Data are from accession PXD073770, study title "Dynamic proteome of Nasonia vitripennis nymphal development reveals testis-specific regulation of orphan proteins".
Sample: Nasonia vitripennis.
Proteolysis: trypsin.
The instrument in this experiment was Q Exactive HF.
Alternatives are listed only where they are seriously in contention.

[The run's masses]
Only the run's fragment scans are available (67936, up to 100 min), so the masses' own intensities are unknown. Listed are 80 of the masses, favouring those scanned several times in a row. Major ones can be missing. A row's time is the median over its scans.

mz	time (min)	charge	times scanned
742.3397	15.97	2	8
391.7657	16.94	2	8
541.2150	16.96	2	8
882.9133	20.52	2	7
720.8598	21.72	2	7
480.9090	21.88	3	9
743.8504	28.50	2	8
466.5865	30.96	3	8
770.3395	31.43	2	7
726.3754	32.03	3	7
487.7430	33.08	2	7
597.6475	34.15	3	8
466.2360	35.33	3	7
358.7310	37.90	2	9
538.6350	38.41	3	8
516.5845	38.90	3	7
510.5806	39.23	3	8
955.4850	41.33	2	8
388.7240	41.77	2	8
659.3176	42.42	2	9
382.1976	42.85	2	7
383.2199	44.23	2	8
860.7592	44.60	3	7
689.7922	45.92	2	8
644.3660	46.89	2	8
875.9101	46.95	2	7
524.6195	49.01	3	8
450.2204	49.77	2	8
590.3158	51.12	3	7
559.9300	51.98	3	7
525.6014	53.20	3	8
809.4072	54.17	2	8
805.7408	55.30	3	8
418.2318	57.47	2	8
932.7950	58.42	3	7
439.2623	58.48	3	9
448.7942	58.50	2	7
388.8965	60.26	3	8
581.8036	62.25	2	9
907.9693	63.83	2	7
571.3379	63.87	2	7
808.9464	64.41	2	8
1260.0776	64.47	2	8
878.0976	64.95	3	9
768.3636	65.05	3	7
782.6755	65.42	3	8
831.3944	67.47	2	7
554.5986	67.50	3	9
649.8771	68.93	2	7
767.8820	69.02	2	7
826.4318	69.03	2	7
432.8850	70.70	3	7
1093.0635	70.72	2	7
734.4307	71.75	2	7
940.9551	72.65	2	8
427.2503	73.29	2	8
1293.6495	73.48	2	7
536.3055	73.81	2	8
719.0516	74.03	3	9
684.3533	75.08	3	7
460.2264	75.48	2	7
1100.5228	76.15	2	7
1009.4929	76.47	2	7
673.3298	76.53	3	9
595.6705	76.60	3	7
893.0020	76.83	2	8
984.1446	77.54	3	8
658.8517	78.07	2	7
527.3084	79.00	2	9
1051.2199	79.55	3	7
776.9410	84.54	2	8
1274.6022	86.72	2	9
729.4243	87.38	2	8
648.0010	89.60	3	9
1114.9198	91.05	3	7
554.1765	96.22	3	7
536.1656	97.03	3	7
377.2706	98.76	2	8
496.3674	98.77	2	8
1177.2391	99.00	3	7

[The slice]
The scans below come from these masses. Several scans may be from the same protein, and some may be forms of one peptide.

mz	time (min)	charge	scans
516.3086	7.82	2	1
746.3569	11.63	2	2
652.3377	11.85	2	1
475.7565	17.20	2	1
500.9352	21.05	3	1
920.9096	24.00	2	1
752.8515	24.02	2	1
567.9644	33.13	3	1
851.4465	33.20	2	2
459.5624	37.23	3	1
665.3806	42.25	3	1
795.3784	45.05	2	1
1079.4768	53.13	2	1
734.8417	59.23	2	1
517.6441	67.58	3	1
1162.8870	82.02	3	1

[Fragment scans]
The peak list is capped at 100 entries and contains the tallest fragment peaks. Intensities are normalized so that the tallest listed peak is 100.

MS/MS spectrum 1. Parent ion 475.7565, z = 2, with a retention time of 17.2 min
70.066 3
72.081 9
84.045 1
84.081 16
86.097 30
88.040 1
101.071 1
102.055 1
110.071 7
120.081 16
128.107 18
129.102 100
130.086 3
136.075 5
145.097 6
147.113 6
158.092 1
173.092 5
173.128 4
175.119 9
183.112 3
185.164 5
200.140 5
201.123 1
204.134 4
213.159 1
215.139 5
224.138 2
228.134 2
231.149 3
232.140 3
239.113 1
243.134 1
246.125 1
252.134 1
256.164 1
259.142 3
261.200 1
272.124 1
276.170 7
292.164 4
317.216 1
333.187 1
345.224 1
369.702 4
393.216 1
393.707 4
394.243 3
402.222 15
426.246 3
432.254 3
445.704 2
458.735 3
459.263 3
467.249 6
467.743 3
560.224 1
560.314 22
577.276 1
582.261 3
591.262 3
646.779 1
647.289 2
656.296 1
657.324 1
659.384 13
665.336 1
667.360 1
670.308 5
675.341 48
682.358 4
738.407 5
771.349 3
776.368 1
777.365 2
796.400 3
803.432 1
Plausible peptides:
1) FKDTNLGR [99%]
Fragment ions: Imm-K-NH3 at 84.081, Imm-L/I at 86.097, Imm-D at 88.040, Imm-F at 120.081, y1-NH3 at 158.092, y1 at 175.119, y2 at 232.140, b2-NH3 at 259.142, b2 at 276.170, y3 at 345.224, y7-H2O²⁺ at 393.216, y7-NH3²⁺ at 393.707, y7²⁺ at 402.222, y4 at 459.263, y5 at 560.314, y6-H2O at 657.324, y6 at 675.341, y7 at 803.432

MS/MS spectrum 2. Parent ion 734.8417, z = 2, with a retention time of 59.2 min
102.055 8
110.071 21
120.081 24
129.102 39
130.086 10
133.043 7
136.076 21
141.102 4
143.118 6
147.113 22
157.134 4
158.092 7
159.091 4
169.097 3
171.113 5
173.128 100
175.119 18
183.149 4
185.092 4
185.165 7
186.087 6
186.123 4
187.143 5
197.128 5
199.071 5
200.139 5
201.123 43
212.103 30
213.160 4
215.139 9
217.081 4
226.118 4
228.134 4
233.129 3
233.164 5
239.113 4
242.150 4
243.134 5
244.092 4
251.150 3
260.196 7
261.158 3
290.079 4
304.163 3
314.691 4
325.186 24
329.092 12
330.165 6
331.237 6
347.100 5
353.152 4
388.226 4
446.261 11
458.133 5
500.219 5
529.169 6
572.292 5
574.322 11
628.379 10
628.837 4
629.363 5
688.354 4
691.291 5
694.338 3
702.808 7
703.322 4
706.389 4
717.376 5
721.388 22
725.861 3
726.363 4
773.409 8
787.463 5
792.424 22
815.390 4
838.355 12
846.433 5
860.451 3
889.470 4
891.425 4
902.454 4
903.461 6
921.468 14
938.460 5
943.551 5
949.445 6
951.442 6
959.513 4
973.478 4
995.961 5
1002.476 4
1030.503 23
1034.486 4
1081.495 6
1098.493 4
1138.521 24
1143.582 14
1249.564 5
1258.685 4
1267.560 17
Plausible peptides:
1) SIEGC[+57.0215]EAFQDALK isolated at M+1 [90%]
Fragment ions: Imm-E at 102.055, Imm-F at 120.081, y1-H2O at 129.102, y1-NH3 at 130.086, Imm-C(cam) at 133.043, y1 at 147.113, a2 at 173.128, b2 at 201.123, y2 at 260.196, int EGC[+57.0215]-H2O at 329.092, b3 at 330.165, y3 at 331.237, int EGC[+57.0215] at 347.100, y4 at 446.261, y5 at 574.322, y6 at 721.388, y7 at 792.424, y8-H2O at 903.461, y8 at 921.468, y9 at 1081.495, y10 at 1138.521, y11 at 1267.560

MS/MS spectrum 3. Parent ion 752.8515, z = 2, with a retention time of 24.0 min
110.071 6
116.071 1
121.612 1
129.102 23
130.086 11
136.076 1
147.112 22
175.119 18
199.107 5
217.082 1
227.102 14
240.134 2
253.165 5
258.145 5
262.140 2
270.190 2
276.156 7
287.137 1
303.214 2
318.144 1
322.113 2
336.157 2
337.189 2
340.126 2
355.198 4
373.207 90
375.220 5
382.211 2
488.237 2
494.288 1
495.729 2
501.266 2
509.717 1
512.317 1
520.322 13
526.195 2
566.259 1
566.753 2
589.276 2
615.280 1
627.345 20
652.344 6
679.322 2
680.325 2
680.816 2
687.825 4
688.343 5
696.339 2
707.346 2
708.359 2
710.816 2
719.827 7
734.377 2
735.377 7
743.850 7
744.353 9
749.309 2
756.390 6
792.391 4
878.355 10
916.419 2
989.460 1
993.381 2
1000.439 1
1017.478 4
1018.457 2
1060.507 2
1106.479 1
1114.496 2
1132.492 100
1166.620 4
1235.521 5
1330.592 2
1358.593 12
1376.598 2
Plausible peptides:
1) LREIDEC[+57.0215]TDPEK [99%]
Fragment ions: y1-H2O at 129.102, y1-NH3 at 130.086, y1 at 147.112, int PE-CO at 199.107, int TD at 217.082, int PE at 227.102, b2-NH3 at 253.165, y2-H2O at 258.145, b2 at 270.190, y2 at 276.156, y3-H2O at 355.198, y3 at 373.207, b3-NH3 at 382.211, y4 at 488.237, b4 at 512.317, b9²⁺ at 566.753, y5 at 589.276, b10²⁺ at 615.280, b5 at 627.345, p-H2O²⁺ at 743.850, p-H2O²⁺ isotope at 744.353, y6 at 749.309, b6 at 756.390, y7 at 878.355, b7 at 916.419, y8 at 993.381, b8-NH3 at 1000.439, b8 at 1017.478, y9 at 1106.479, b9-H2O at 1114.496, b9 at 1132.492, y10 at 1235.521, a11 at 1330.592, b11 at 1358.593

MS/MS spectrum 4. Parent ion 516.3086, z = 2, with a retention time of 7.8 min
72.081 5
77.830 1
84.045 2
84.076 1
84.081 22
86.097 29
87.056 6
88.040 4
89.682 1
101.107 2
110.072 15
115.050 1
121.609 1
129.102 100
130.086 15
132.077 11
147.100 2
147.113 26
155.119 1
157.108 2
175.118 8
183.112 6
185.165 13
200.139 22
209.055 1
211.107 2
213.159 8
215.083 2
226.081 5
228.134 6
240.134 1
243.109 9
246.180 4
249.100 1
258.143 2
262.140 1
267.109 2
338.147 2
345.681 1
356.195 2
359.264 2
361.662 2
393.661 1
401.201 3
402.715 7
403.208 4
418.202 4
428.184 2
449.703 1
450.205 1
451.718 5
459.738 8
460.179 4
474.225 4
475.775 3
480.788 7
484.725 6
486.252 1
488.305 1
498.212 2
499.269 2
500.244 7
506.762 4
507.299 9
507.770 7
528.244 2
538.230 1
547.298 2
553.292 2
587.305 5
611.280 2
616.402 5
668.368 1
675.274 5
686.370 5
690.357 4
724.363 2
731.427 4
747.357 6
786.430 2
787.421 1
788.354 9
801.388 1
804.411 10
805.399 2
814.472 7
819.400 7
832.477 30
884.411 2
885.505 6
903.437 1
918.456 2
Plausible peptides:
1) AKTDKELVK [99%]
Fragment ions: Imm-V at 72.081, Imm-E-H2O at 84.045, Imm-K-NH3 at 84.081, Imm-L/I at 86.097, Imm-D at 88.040, Imm-K at 101.107, y1-H2O at 129.102, y1-NH3 at 130.086, y1 at 147.113, b2-NH3 at 183.112, b2 at 200.139, y2 at 246.180, y3 at 359.264, y8²⁺ at 480.788, int DKEL at 486.252, y4 at 488.305, p-H2O²⁺ at 507.299, y5 at 616.402, y6 at 731.427, b7 at 786.430, y7-H2O at 814.472, y7 at 832.477, b8 at 885.505

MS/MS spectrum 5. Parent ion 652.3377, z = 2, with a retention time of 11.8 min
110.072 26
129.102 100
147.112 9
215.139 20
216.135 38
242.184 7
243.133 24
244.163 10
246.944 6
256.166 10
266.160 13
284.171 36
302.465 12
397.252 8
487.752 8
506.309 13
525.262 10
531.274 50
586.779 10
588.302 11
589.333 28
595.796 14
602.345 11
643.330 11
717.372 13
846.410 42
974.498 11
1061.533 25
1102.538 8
Plausible peptides:
1) IESKEDAMRPK [99%]
Fragment ions: y1-H2O at 129.102, y1 at 147.112, a2 at 215.139, int SK at 216.135, b2 at 243.133, y2 at 244.163, y8²⁺ at 487.752, y9²⁺ at 531.274, y10-H2O²⁺ at 586.779, y10²⁺ at 595.796, y5 at 602.345, p-H2O²⁺ at 643.330, y6 at 717.372, y7 at 846.410, y8 at 974.498, y9 at 1061.533

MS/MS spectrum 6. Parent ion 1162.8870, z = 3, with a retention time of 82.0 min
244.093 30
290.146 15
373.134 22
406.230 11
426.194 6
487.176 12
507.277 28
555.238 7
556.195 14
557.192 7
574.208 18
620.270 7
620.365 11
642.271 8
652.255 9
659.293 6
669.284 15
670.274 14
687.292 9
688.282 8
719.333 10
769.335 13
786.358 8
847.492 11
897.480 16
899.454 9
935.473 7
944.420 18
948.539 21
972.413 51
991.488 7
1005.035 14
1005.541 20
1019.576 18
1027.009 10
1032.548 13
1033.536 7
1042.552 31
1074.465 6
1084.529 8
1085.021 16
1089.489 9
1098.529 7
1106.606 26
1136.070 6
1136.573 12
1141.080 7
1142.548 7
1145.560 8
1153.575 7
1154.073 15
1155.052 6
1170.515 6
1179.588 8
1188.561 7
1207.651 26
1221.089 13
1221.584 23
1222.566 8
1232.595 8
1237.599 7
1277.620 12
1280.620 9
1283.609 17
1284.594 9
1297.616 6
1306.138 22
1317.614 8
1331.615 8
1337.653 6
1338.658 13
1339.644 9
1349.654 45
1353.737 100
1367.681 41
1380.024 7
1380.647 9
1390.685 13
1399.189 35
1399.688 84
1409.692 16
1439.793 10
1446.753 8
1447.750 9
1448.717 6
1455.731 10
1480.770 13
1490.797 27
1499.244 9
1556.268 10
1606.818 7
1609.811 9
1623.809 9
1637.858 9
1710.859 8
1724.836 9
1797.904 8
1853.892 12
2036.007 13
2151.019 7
Plausible peptides:
1) NEENSIVSGLC[+57.0215]IDAKEDEIC[+57.0215]TSATNLITSATK isolated at M+3 [99%]
Fragment ions: b2 at 244.093, b3 at 373.134, y4 at 406.230, b4 at 487.176, y5 at 507.277, b5-H2O at 556.195, b5-NH3 at 557.192, b5 at 574.208, y6 at 620.365, b6-H2O at 669.284, b6-NH3 at 670.274, b6 at 687.292, b7-NH3 at 769.335, b7 at 786.358, y8 at 847.492, y9 at 948.539, y18²⁺ at 991.488, y10 at 1019.576, y19²⁺ at 1027.009, y20²⁺ at 1084.529, y20²⁺ isotope at 1085.021, y11 at 1106.606, y21²⁺ at 1141.080, y12 at 1207.651, y22²⁺ at 1221.089, y22²⁺ isotope at 1221.584, y23²⁺ at 1277.620, y24-NH3²⁺ at 1297.616, y24²⁺ at 1306.138, y25²⁺ at 1349.654, y13 at 1367.681, y26-NH3²⁺ at 1390.685, y26²⁺ at 1399.189, y26²⁺ isotope at 1399.688, y27²⁺ at 1455.731, y14 at 1480.770, y28²⁺ at 1499.244, y29²⁺ at 1556.268, y15 at 1609.811, y16 at 1724.836, y17 at 1853.892, y19-NH3 at 2036.007, y20-NH3 at 2151.019

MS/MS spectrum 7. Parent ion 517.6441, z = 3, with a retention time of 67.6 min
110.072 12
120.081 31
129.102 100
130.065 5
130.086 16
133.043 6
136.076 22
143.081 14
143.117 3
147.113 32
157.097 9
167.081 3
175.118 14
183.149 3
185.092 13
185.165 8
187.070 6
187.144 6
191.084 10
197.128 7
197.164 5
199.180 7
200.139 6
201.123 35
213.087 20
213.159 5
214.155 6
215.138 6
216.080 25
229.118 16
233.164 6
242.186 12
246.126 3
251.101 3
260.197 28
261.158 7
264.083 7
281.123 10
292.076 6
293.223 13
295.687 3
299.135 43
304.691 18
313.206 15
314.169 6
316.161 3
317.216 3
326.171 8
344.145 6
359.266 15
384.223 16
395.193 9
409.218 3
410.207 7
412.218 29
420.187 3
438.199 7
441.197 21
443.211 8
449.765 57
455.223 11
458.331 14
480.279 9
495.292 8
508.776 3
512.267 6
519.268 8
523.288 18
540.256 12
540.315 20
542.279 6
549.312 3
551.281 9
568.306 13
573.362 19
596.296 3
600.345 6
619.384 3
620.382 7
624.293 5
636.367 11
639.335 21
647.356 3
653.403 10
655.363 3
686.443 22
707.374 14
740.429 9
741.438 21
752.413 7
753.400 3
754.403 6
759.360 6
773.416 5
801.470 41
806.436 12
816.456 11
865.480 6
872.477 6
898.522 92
Plausible peptides:
1) IKPSNLPDLDVVLK [99%]
Fragment ions: y1-H2O at 129.102, y1-NH3 at 130.086, y1 at 147.113, b2 at 242.186, y2 at 260.197, int PSN-H2O at 281.123, int PSN at 299.135, int DVV at 314.169, int LPD at 326.171, int DLD at 344.145, y3 at 359.266, int PSNL at 412.218, int PDLD at 441.197, int DLDV at 443.211, y8²⁺ at 449.765, y4 at 458.331, b5-NH3 at 523.288, b5 at 540.315, y5 at 573.362, b6-NH3 at 636.367, int PDLDVV at 639.335, b6 at 653.403, y12²⁺ at 655.363, y6 at 686.443, y7 at 801.470, b8 at 865.480, y8 at 898.522

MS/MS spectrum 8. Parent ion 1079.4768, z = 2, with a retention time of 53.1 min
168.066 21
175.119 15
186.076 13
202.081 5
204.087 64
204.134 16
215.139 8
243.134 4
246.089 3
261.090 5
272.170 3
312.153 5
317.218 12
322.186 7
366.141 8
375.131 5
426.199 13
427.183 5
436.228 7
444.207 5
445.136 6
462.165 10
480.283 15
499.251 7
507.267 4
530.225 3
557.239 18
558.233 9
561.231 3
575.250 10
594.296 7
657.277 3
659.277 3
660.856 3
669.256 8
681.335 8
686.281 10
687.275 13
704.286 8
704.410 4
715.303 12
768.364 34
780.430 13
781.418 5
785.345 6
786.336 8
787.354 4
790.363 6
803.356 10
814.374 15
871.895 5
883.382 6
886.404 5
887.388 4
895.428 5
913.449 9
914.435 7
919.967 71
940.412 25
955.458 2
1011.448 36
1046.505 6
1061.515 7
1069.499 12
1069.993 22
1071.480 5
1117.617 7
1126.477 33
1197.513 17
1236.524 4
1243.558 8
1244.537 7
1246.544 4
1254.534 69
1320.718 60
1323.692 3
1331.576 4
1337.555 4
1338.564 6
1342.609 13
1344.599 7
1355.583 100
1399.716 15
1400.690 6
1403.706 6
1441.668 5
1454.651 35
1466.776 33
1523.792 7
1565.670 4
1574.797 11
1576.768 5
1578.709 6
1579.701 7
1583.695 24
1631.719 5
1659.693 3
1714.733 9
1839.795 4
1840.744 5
Plausible peptides:
1) ELSNMEVTGADAGDSSSANFR [99%]
Fragment ions: y1 at 175.119, int SN at 202.081, a2 at 215.139, b2 at 243.134, int NM at 246.089, int ME at 261.090, b3-H2O at 312.153, y2 at 322.186, int NME at 375.131, b4-H2O at 426.199, b4-NH3 at 427.183, y3 at 436.228, b4 at 444.207, int SNME at 462.165, y4 at 507.267, b5-H2O at 557.239, b5 at 575.250, y5 at 594.296, y6 at 681.335, b6-H2O at 686.281, b6 at 704.286, y7 at 768.364, b7-H2O at 785.345, b7-NH3 at 786.336, b7 at 803.356, y8 at 883.382, b8-H2O at 886.404, b8-NH3 at 887.388, y9 at 940.412, y10 at 1011.448, y11 at 1126.477, y12 at 1197.513, y13-H2O at 1236.524, y13 at 1254.534, y14-NH3 at 1338.564, y14 at 1355.583, y15 at 1454.651, y16-H2O at 1565.670, y16 at 1583.695, y17 at 1714.733
Likely co-fragmented peptide: EGVEYHVVC[+57.0215]QEC[+57.0215]SVYLGK/2 at m/z 1078.50, with y2 at 204.134, y3 at 317.218, y4 at 480.283, b6 at 715.303, b7 at 814.374, y8 at 955.458, y11 at 1342.609

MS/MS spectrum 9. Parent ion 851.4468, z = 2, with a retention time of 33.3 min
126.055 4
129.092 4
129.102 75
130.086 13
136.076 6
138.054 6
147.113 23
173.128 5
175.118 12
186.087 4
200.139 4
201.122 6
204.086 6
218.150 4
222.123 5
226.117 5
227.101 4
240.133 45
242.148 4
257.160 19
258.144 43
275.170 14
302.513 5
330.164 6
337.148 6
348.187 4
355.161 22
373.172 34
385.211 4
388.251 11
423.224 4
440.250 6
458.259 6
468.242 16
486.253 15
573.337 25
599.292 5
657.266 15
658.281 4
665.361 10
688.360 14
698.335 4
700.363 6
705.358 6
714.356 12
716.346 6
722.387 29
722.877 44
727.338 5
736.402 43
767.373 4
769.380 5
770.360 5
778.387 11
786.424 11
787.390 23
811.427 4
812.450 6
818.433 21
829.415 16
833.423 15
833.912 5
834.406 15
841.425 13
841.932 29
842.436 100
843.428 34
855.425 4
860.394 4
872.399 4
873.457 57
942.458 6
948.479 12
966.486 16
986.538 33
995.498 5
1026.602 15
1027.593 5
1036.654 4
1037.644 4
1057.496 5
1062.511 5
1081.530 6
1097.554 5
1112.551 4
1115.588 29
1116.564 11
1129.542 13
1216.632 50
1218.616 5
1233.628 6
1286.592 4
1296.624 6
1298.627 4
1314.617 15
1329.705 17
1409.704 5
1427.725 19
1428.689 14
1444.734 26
Plausible peptides:
1) EKDITELHYGQIQK [99%]
Fragment ions: y1-H2O at 129.102, y1-NH3 at 130.086, Imm-Y at 136.076, y1 at 147.113, int GQ at 186.087, b2-H2O at 240.133, int QI at 242.148, y2-H2O at 257.160, b2 at 258.144, y2 at 275.170, int DIT at 330.164, b3-H2O at 355.161, b3 at 373.172, y3 at 388.251, a4 at 458.259, b4-H2O at 468.242, b4 at 486.253, y5 at 573.337, y11²⁺ at 665.361, b6-H2O at 698.335, b12-H2O²⁺ at 705.358, b12²⁺ at 714.356, b6 at 716.346, y12²⁺ at 722.877, y6 at 736.402, b13-H2O²⁺ at 769.380, b13²⁺ at 778.387, b7-H2O at 811.427, b7 at 829.415, p-H2O²⁺ at 842.436, y7 at 873.457, b8-H2O at 948.479, b8 at 966.486, y8 at 986.538, y9-H2O at 1097.554, y9 at 1115.588, b9 at 1129.542, y10 at 1216.632, b11-H2O at 1296.624, b11 at 1314.617, y11 at 1329.705, b12-H2O at 1409.704, b12 at 1427.725, y12 at 1444.734

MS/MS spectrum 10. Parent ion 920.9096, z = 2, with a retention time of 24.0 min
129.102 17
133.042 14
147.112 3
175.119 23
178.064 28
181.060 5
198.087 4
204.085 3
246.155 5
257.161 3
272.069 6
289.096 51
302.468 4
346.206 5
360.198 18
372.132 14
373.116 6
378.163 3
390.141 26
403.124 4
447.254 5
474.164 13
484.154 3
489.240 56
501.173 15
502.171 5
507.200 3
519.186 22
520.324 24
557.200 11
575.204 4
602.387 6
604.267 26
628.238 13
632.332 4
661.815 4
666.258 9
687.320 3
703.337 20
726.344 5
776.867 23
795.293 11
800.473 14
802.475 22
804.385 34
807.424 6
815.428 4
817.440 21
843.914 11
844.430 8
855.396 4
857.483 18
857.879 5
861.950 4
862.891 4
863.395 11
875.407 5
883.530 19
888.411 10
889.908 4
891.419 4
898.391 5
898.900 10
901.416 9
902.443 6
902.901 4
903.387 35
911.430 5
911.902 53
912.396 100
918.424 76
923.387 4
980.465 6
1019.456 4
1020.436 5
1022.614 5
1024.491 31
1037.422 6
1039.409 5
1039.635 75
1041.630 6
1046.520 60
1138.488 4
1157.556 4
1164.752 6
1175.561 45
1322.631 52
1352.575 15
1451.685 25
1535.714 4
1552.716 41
Plausible peptides:
1) C[+57.0215]QTEFEKNTVDENAR [99%]
Fragment ions: a1 at 133.042, y1 at 175.119, y2 at 246.155, b2-NH3 at 272.069, b2 at 289.096, y3 at 360.198, b3-H2O at 372.132, b3-NH3 at 373.116, int TEF at 378.163, b3 at 390.141, y4 at 489.240, b4-H2O at 501.173, b4 at 519.186, y5 at 604.267, y11²⁺ at 661.815, b5 at 666.258, y6 at 703.337, y12²⁺ at 726.344, y13²⁺ at 776.867, b6 at 795.293, y7 at 804.385, p-H2O²⁺ at 911.902, p-NH3²⁺ at 912.396, y8 at 918.424, b7 at 923.387, b8 at 1037.422, y9 at 1046.520, b9 at 1138.488, y10-H2O at 1157.556, y10 at 1175.561, y11 at 1322.631, b11 at 1352.575, y12 at 1451.685, y13-NH3 at 1535.714, y13 at 1552.716

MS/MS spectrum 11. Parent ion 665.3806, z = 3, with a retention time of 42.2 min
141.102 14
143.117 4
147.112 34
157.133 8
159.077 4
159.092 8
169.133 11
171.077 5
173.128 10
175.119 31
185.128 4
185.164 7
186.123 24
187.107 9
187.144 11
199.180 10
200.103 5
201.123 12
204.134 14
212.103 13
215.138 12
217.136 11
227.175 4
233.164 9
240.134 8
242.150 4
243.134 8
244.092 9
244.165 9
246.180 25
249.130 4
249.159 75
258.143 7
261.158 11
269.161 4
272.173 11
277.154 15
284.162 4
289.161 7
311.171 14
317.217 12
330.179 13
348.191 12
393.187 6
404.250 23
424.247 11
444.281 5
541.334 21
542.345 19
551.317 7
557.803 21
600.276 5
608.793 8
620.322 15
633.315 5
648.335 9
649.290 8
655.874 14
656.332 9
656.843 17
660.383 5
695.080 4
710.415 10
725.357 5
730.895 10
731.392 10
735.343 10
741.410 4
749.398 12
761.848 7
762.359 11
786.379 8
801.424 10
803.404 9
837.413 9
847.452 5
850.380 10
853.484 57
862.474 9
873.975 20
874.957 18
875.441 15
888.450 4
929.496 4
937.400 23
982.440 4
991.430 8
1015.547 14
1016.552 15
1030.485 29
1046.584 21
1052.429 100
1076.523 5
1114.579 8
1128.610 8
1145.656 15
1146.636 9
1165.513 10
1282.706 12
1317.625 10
Plausible peptides:
1) TGKPNVIHVSLSLREDVK isolated at M+2 [90%]
Fragment ions: y1 at 147.112, b2 at 159.077, y2 at 246.180, b3-H2O at 269.161, b8²⁺ at 424.247, b7 at 710.415, y15²⁺ at 853.484, b16²⁺ at 873.975, b10-NH3 at 1016.552, y9 at 1046.584, y10-NH3 at 1128.610, y10 at 1145.656, y11 at 1282.706

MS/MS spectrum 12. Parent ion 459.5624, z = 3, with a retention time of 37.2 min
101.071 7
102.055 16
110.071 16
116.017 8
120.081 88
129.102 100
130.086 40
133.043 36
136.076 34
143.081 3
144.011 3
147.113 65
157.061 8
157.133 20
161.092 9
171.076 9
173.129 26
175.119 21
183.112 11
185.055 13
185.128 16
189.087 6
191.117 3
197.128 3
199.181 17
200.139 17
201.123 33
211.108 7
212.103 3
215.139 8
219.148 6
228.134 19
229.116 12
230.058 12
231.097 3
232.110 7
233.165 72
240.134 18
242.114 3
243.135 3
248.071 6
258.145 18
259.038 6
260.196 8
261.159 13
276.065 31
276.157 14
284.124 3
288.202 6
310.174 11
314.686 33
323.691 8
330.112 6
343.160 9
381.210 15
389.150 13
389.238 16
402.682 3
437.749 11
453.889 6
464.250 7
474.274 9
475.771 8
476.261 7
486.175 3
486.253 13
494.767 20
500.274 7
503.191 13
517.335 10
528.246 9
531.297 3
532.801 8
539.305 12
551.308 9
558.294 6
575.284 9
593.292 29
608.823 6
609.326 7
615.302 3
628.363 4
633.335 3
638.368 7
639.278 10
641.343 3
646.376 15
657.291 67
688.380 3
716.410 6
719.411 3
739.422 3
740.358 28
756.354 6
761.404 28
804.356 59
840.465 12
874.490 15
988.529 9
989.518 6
Plausible peptides:
1) C[+57.0215]DLNLDEKIEK [99%]
Fragment ions: Imm-E at 102.055, y1-H2O at 129.102, y1-NH3 at 130.086, a1 at 133.043, y1 at 147.113, a2 at 248.071, y2-H2O at 258.145, b2 at 276.065, y2 at 276.157, y5-H2O²⁺ at 314.686, y5²⁺ at 323.691, int DLN at 343.160, y6²⁺ at 381.210, b3 at 389.150, y3 at 389.238, y7²⁺ at 437.749, p-NH3³⁺ at 453.889, y8-NH3²⁺ at 486.253, y8²⁺ at 494.767, int EKIE at 500.274, b4 at 503.191, y4 at 517.335, y9²⁺ at 551.308, y10²⁺ at 608.823, y10²⁺ isotope at 609.326, y5-H2O at 628.363, y5 at 646.376, y6 at 761.404, y7 at 874.490, y8 at 988.529

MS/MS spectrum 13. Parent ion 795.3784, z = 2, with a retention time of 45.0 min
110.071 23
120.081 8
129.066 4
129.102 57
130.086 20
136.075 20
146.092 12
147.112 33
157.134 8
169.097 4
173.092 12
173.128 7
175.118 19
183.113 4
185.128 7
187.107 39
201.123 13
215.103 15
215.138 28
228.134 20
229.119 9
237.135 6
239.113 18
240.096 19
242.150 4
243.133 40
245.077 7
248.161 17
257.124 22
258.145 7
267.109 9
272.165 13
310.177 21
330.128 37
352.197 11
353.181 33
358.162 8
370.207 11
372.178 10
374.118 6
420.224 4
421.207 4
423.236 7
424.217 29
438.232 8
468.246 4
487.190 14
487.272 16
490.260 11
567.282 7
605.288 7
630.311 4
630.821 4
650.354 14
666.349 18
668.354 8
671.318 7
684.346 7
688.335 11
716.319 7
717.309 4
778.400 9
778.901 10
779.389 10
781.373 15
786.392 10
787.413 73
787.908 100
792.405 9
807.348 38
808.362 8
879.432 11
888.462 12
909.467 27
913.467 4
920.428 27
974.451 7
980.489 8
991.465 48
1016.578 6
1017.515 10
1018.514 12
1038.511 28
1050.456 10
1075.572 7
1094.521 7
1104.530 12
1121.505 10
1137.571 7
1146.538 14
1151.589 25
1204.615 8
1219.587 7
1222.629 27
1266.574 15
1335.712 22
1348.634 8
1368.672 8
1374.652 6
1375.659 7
Plausible peptides:
1) DVDLEETHGTLMTK isolated at M+1 [99%]
Fragment ions: Imm-H at 110.071, y1-H2O at 129.102, y1-NH3 at 130.086, y1 at 147.112, a2 at 187.107, b2 at 215.103, y2 at 248.161, b3 at 330.128, int DLE at 358.162, int LEE at 372.178, y11²⁺ at 630.311, y6 at 650.354, y7 at 787.413, y8 at 888.462, y9 at 1017.515, y9 isotope at 1018.514, y10 at 1146.538, y12 at 1374.652, y12 isotope at 1375.659

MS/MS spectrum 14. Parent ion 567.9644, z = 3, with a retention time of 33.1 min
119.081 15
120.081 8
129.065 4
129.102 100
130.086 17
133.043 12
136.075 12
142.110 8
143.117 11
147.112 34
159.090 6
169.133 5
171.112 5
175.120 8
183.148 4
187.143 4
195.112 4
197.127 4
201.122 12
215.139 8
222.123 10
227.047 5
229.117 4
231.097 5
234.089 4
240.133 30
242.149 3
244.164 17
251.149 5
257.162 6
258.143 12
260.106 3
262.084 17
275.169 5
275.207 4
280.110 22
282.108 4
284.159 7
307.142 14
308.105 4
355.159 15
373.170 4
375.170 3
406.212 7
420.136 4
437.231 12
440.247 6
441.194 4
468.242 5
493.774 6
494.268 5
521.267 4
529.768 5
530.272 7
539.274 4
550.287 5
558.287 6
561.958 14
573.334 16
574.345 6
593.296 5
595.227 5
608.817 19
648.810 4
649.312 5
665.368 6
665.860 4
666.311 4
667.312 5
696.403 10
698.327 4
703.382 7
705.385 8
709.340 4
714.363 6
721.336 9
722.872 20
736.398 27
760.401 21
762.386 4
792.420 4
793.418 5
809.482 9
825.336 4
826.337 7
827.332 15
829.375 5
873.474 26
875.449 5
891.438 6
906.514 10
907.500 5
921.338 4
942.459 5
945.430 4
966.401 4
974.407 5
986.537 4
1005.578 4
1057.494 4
Same neutral mass as scan 9, in a different charge state and at about the same time. Recurring here: scan 9's b12²⁺, y1, y2, y5, y6, y8, y11²⁺ and y12²⁺.
Plausible peptides:
1) EKDITELHYGQIQK [99%]
Fragment ions: y1-H2O at 129.102, y1-NH3 at 130.086, Imm-Y at 136.075, y1 at 147.112, b2-H2O at 240.133, y2-H2O at 257.162, b2 at 258.143, y2 at 275.169, b3-H2O at 355.159, b3 at 373.170, b7-H2O²⁺ at 406.212, y7²⁺ at 437.231, b4-H2O at 468.242, y8²⁺ at 493.774, y9²⁺ at 558.287, p-H2O³⁺ at 561.958, y5 at 573.334, y10²⁺ at 608.817, b11-H2O²⁺ at 648.810, b11-NH3²⁺ at 649.312, y11²⁺ at 665.368, b6-H2O at 698.327, b12²⁺ at 714.363, y12²⁺ at 722.872, y6 at 736.398, y8 at 986.537

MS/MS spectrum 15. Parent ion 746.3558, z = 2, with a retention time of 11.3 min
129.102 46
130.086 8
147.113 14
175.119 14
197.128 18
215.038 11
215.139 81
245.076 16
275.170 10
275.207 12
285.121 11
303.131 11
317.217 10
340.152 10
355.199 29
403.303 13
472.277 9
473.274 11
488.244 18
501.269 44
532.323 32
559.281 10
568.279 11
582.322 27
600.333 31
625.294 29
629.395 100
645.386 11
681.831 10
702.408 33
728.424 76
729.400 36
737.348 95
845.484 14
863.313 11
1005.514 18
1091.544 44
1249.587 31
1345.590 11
Plausible peptides:
1) EIDEC[+57.0215]TDPEKKK [99%]
Fragment ions: y1-H2O at 129.102, y1-NH3 at 130.086, y1 at 147.113, a2 at 215.139, int DE at 245.076, y2 at 275.207, b3-H2O at 340.152, int PEK at 355.199, y3 at 403.303, y10²⁺ at 625.294, y5 at 629.395, y11²⁺ at 681.831, p-H2O²⁺ at 737.348, y7 at 845.484, b7 at 863.313, y8 at 1005.514, y10 at 1249.587, b11 at 1345.590

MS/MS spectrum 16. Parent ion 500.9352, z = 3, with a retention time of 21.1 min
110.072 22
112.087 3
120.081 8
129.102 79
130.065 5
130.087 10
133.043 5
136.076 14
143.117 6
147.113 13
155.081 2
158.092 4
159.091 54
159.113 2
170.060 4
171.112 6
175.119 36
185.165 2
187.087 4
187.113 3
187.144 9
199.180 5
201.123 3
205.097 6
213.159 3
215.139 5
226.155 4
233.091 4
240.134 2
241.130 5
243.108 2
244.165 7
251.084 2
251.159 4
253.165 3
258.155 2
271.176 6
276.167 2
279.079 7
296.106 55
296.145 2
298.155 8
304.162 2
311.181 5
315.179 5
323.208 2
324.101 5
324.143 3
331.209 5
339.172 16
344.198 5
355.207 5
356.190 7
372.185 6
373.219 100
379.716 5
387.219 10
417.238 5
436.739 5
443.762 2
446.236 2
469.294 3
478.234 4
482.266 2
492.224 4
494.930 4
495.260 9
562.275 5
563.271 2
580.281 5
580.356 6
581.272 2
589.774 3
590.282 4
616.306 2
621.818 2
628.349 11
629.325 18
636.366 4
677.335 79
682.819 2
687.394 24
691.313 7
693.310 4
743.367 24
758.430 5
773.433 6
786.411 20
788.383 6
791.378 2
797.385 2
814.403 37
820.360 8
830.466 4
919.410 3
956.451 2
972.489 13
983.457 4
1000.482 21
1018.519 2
Plausible peptides:
1) LRETENAWKPTR [99%]
Fragment ions: Imm-R-NH3 at 112.087, y1-NH3 at 158.092, Imm-W at 159.091, y1 at 175.119, y3²⁺ at 187.113, int KP at 226.155, y4²⁺ at 251.159, b2-NH3 at 253.165, y2-H2O at 258.155, y2 at 276.167, int WK at 315.179, y5²⁺ at 344.198, y3-H2O at 355.207, y3-NH3 at 356.190, b6²⁺ at 372.185, y3 at 373.219, y6²⁺ at 379.716, y7²⁺ at 436.739, p-H2O³⁺ at 494.930, p-NH3³⁺ at 495.260, y10²⁺ at 616.306, b5 at 629.325, y5 at 687.394, b6 at 743.367, y6 at 758.430, a7 at 786.411, b7-NH3 at 797.385, b7 at 814.403, a8 at 972.489, b8-NH3 at 983.457, b8 at 1000.482

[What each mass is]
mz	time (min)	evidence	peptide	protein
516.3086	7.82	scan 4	AKTDKELVK	Eukaryotic translation initiation factor 4 gamma 3-like (A0A7M6UG08)
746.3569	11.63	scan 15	EIDEC[+57.0215]TDPEKKK	Eukaryotic translation initiation factor 4 gamma 3-like (A0A7M6UG08)
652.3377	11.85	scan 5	IESKEDAMRPK	Eukaryotic translation initiation factor 4 gamma 3-like (A0A7M6UG08)
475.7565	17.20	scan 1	FKDTNLGR	Eukaryotic translation initiation factor 4 gamma 3-like (A0A7M6UG08)
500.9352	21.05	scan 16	LRETENAWKPTR	Eukaryotic translation initiation factor 4 gamma 3-like (A0A7M6UG08)
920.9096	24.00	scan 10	C[+57.0215]QTEFEKNTVDENAR	Eukaryotic translation initiation factor 4 gamma 3-like (A0A7M6UG08)
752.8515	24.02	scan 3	LREIDEC[+57.0215]TDPEK	Eukaryotic translation initiation factor 4 gamma 3-like (A0A7M6UG08)
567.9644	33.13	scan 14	EKDITELHYGQIQK	Eukaryotic translation initiation factor 4 gamma 3-like (A0A7M6UG08)
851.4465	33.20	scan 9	EKDITELHYGQIQK	Eukaryotic translation initiation factor 4 gamma 3-like (A0A7M6UG08)
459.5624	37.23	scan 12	C[+57.0215]DLNLDEKIEK	Eukaryotic translation initiation factor 4 gamma 3-like (A0A7M6UG08)
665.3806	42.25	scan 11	TGKPNVIHVSLSLREDVK isolated at M+2	Eukaryotic translation initiation factor 4 gamma 3-like (A0A7M6UG08)
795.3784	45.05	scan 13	DVDLEETHGTLMTK isolated at M+1	Eukaryotic translation initiation factor 4 gamma 3-like (A0A7M6UG08)
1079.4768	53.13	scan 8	ELSNMEVTGADAGDSSSANFR	Eukaryotic translation initiation factor 4 gamma 3-like (A0A7M6UG08)
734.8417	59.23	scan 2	SIEGC[+57.0215]EAFQDALK isolated at M+1	Prostaglandin E synthase 2 (A0A7M7GCQ7)
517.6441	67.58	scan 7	IKPSNLPDLDVVLK	Eukaryotic translation initiation factor 4 gamma 3-like (A0A7M6UG08)
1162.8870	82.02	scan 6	NEENSIVSGLC[+57.0215]IDAKEDEIC[+57.0215]TSATNLITSATK isolated at M+3	Eukaryotic translation initiation factor 4 gamma 3-like (A0A7M6UG08)

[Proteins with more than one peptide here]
- Scans 1, 3, 4, 5, 6, 7, 8, 9, 10, 11, 12, 13, 14, 15 and 16: 14 peptides of Eukaryotic translation initiation factor 4 gamma 3-like (A0A7M6UG08). These scans cover residues 44-54, 75-99, 115-128, 139-147, 154-185, 226-239, 252-259, 290-319, 396-416, 423-437 and 441-454 of its 1131 residues.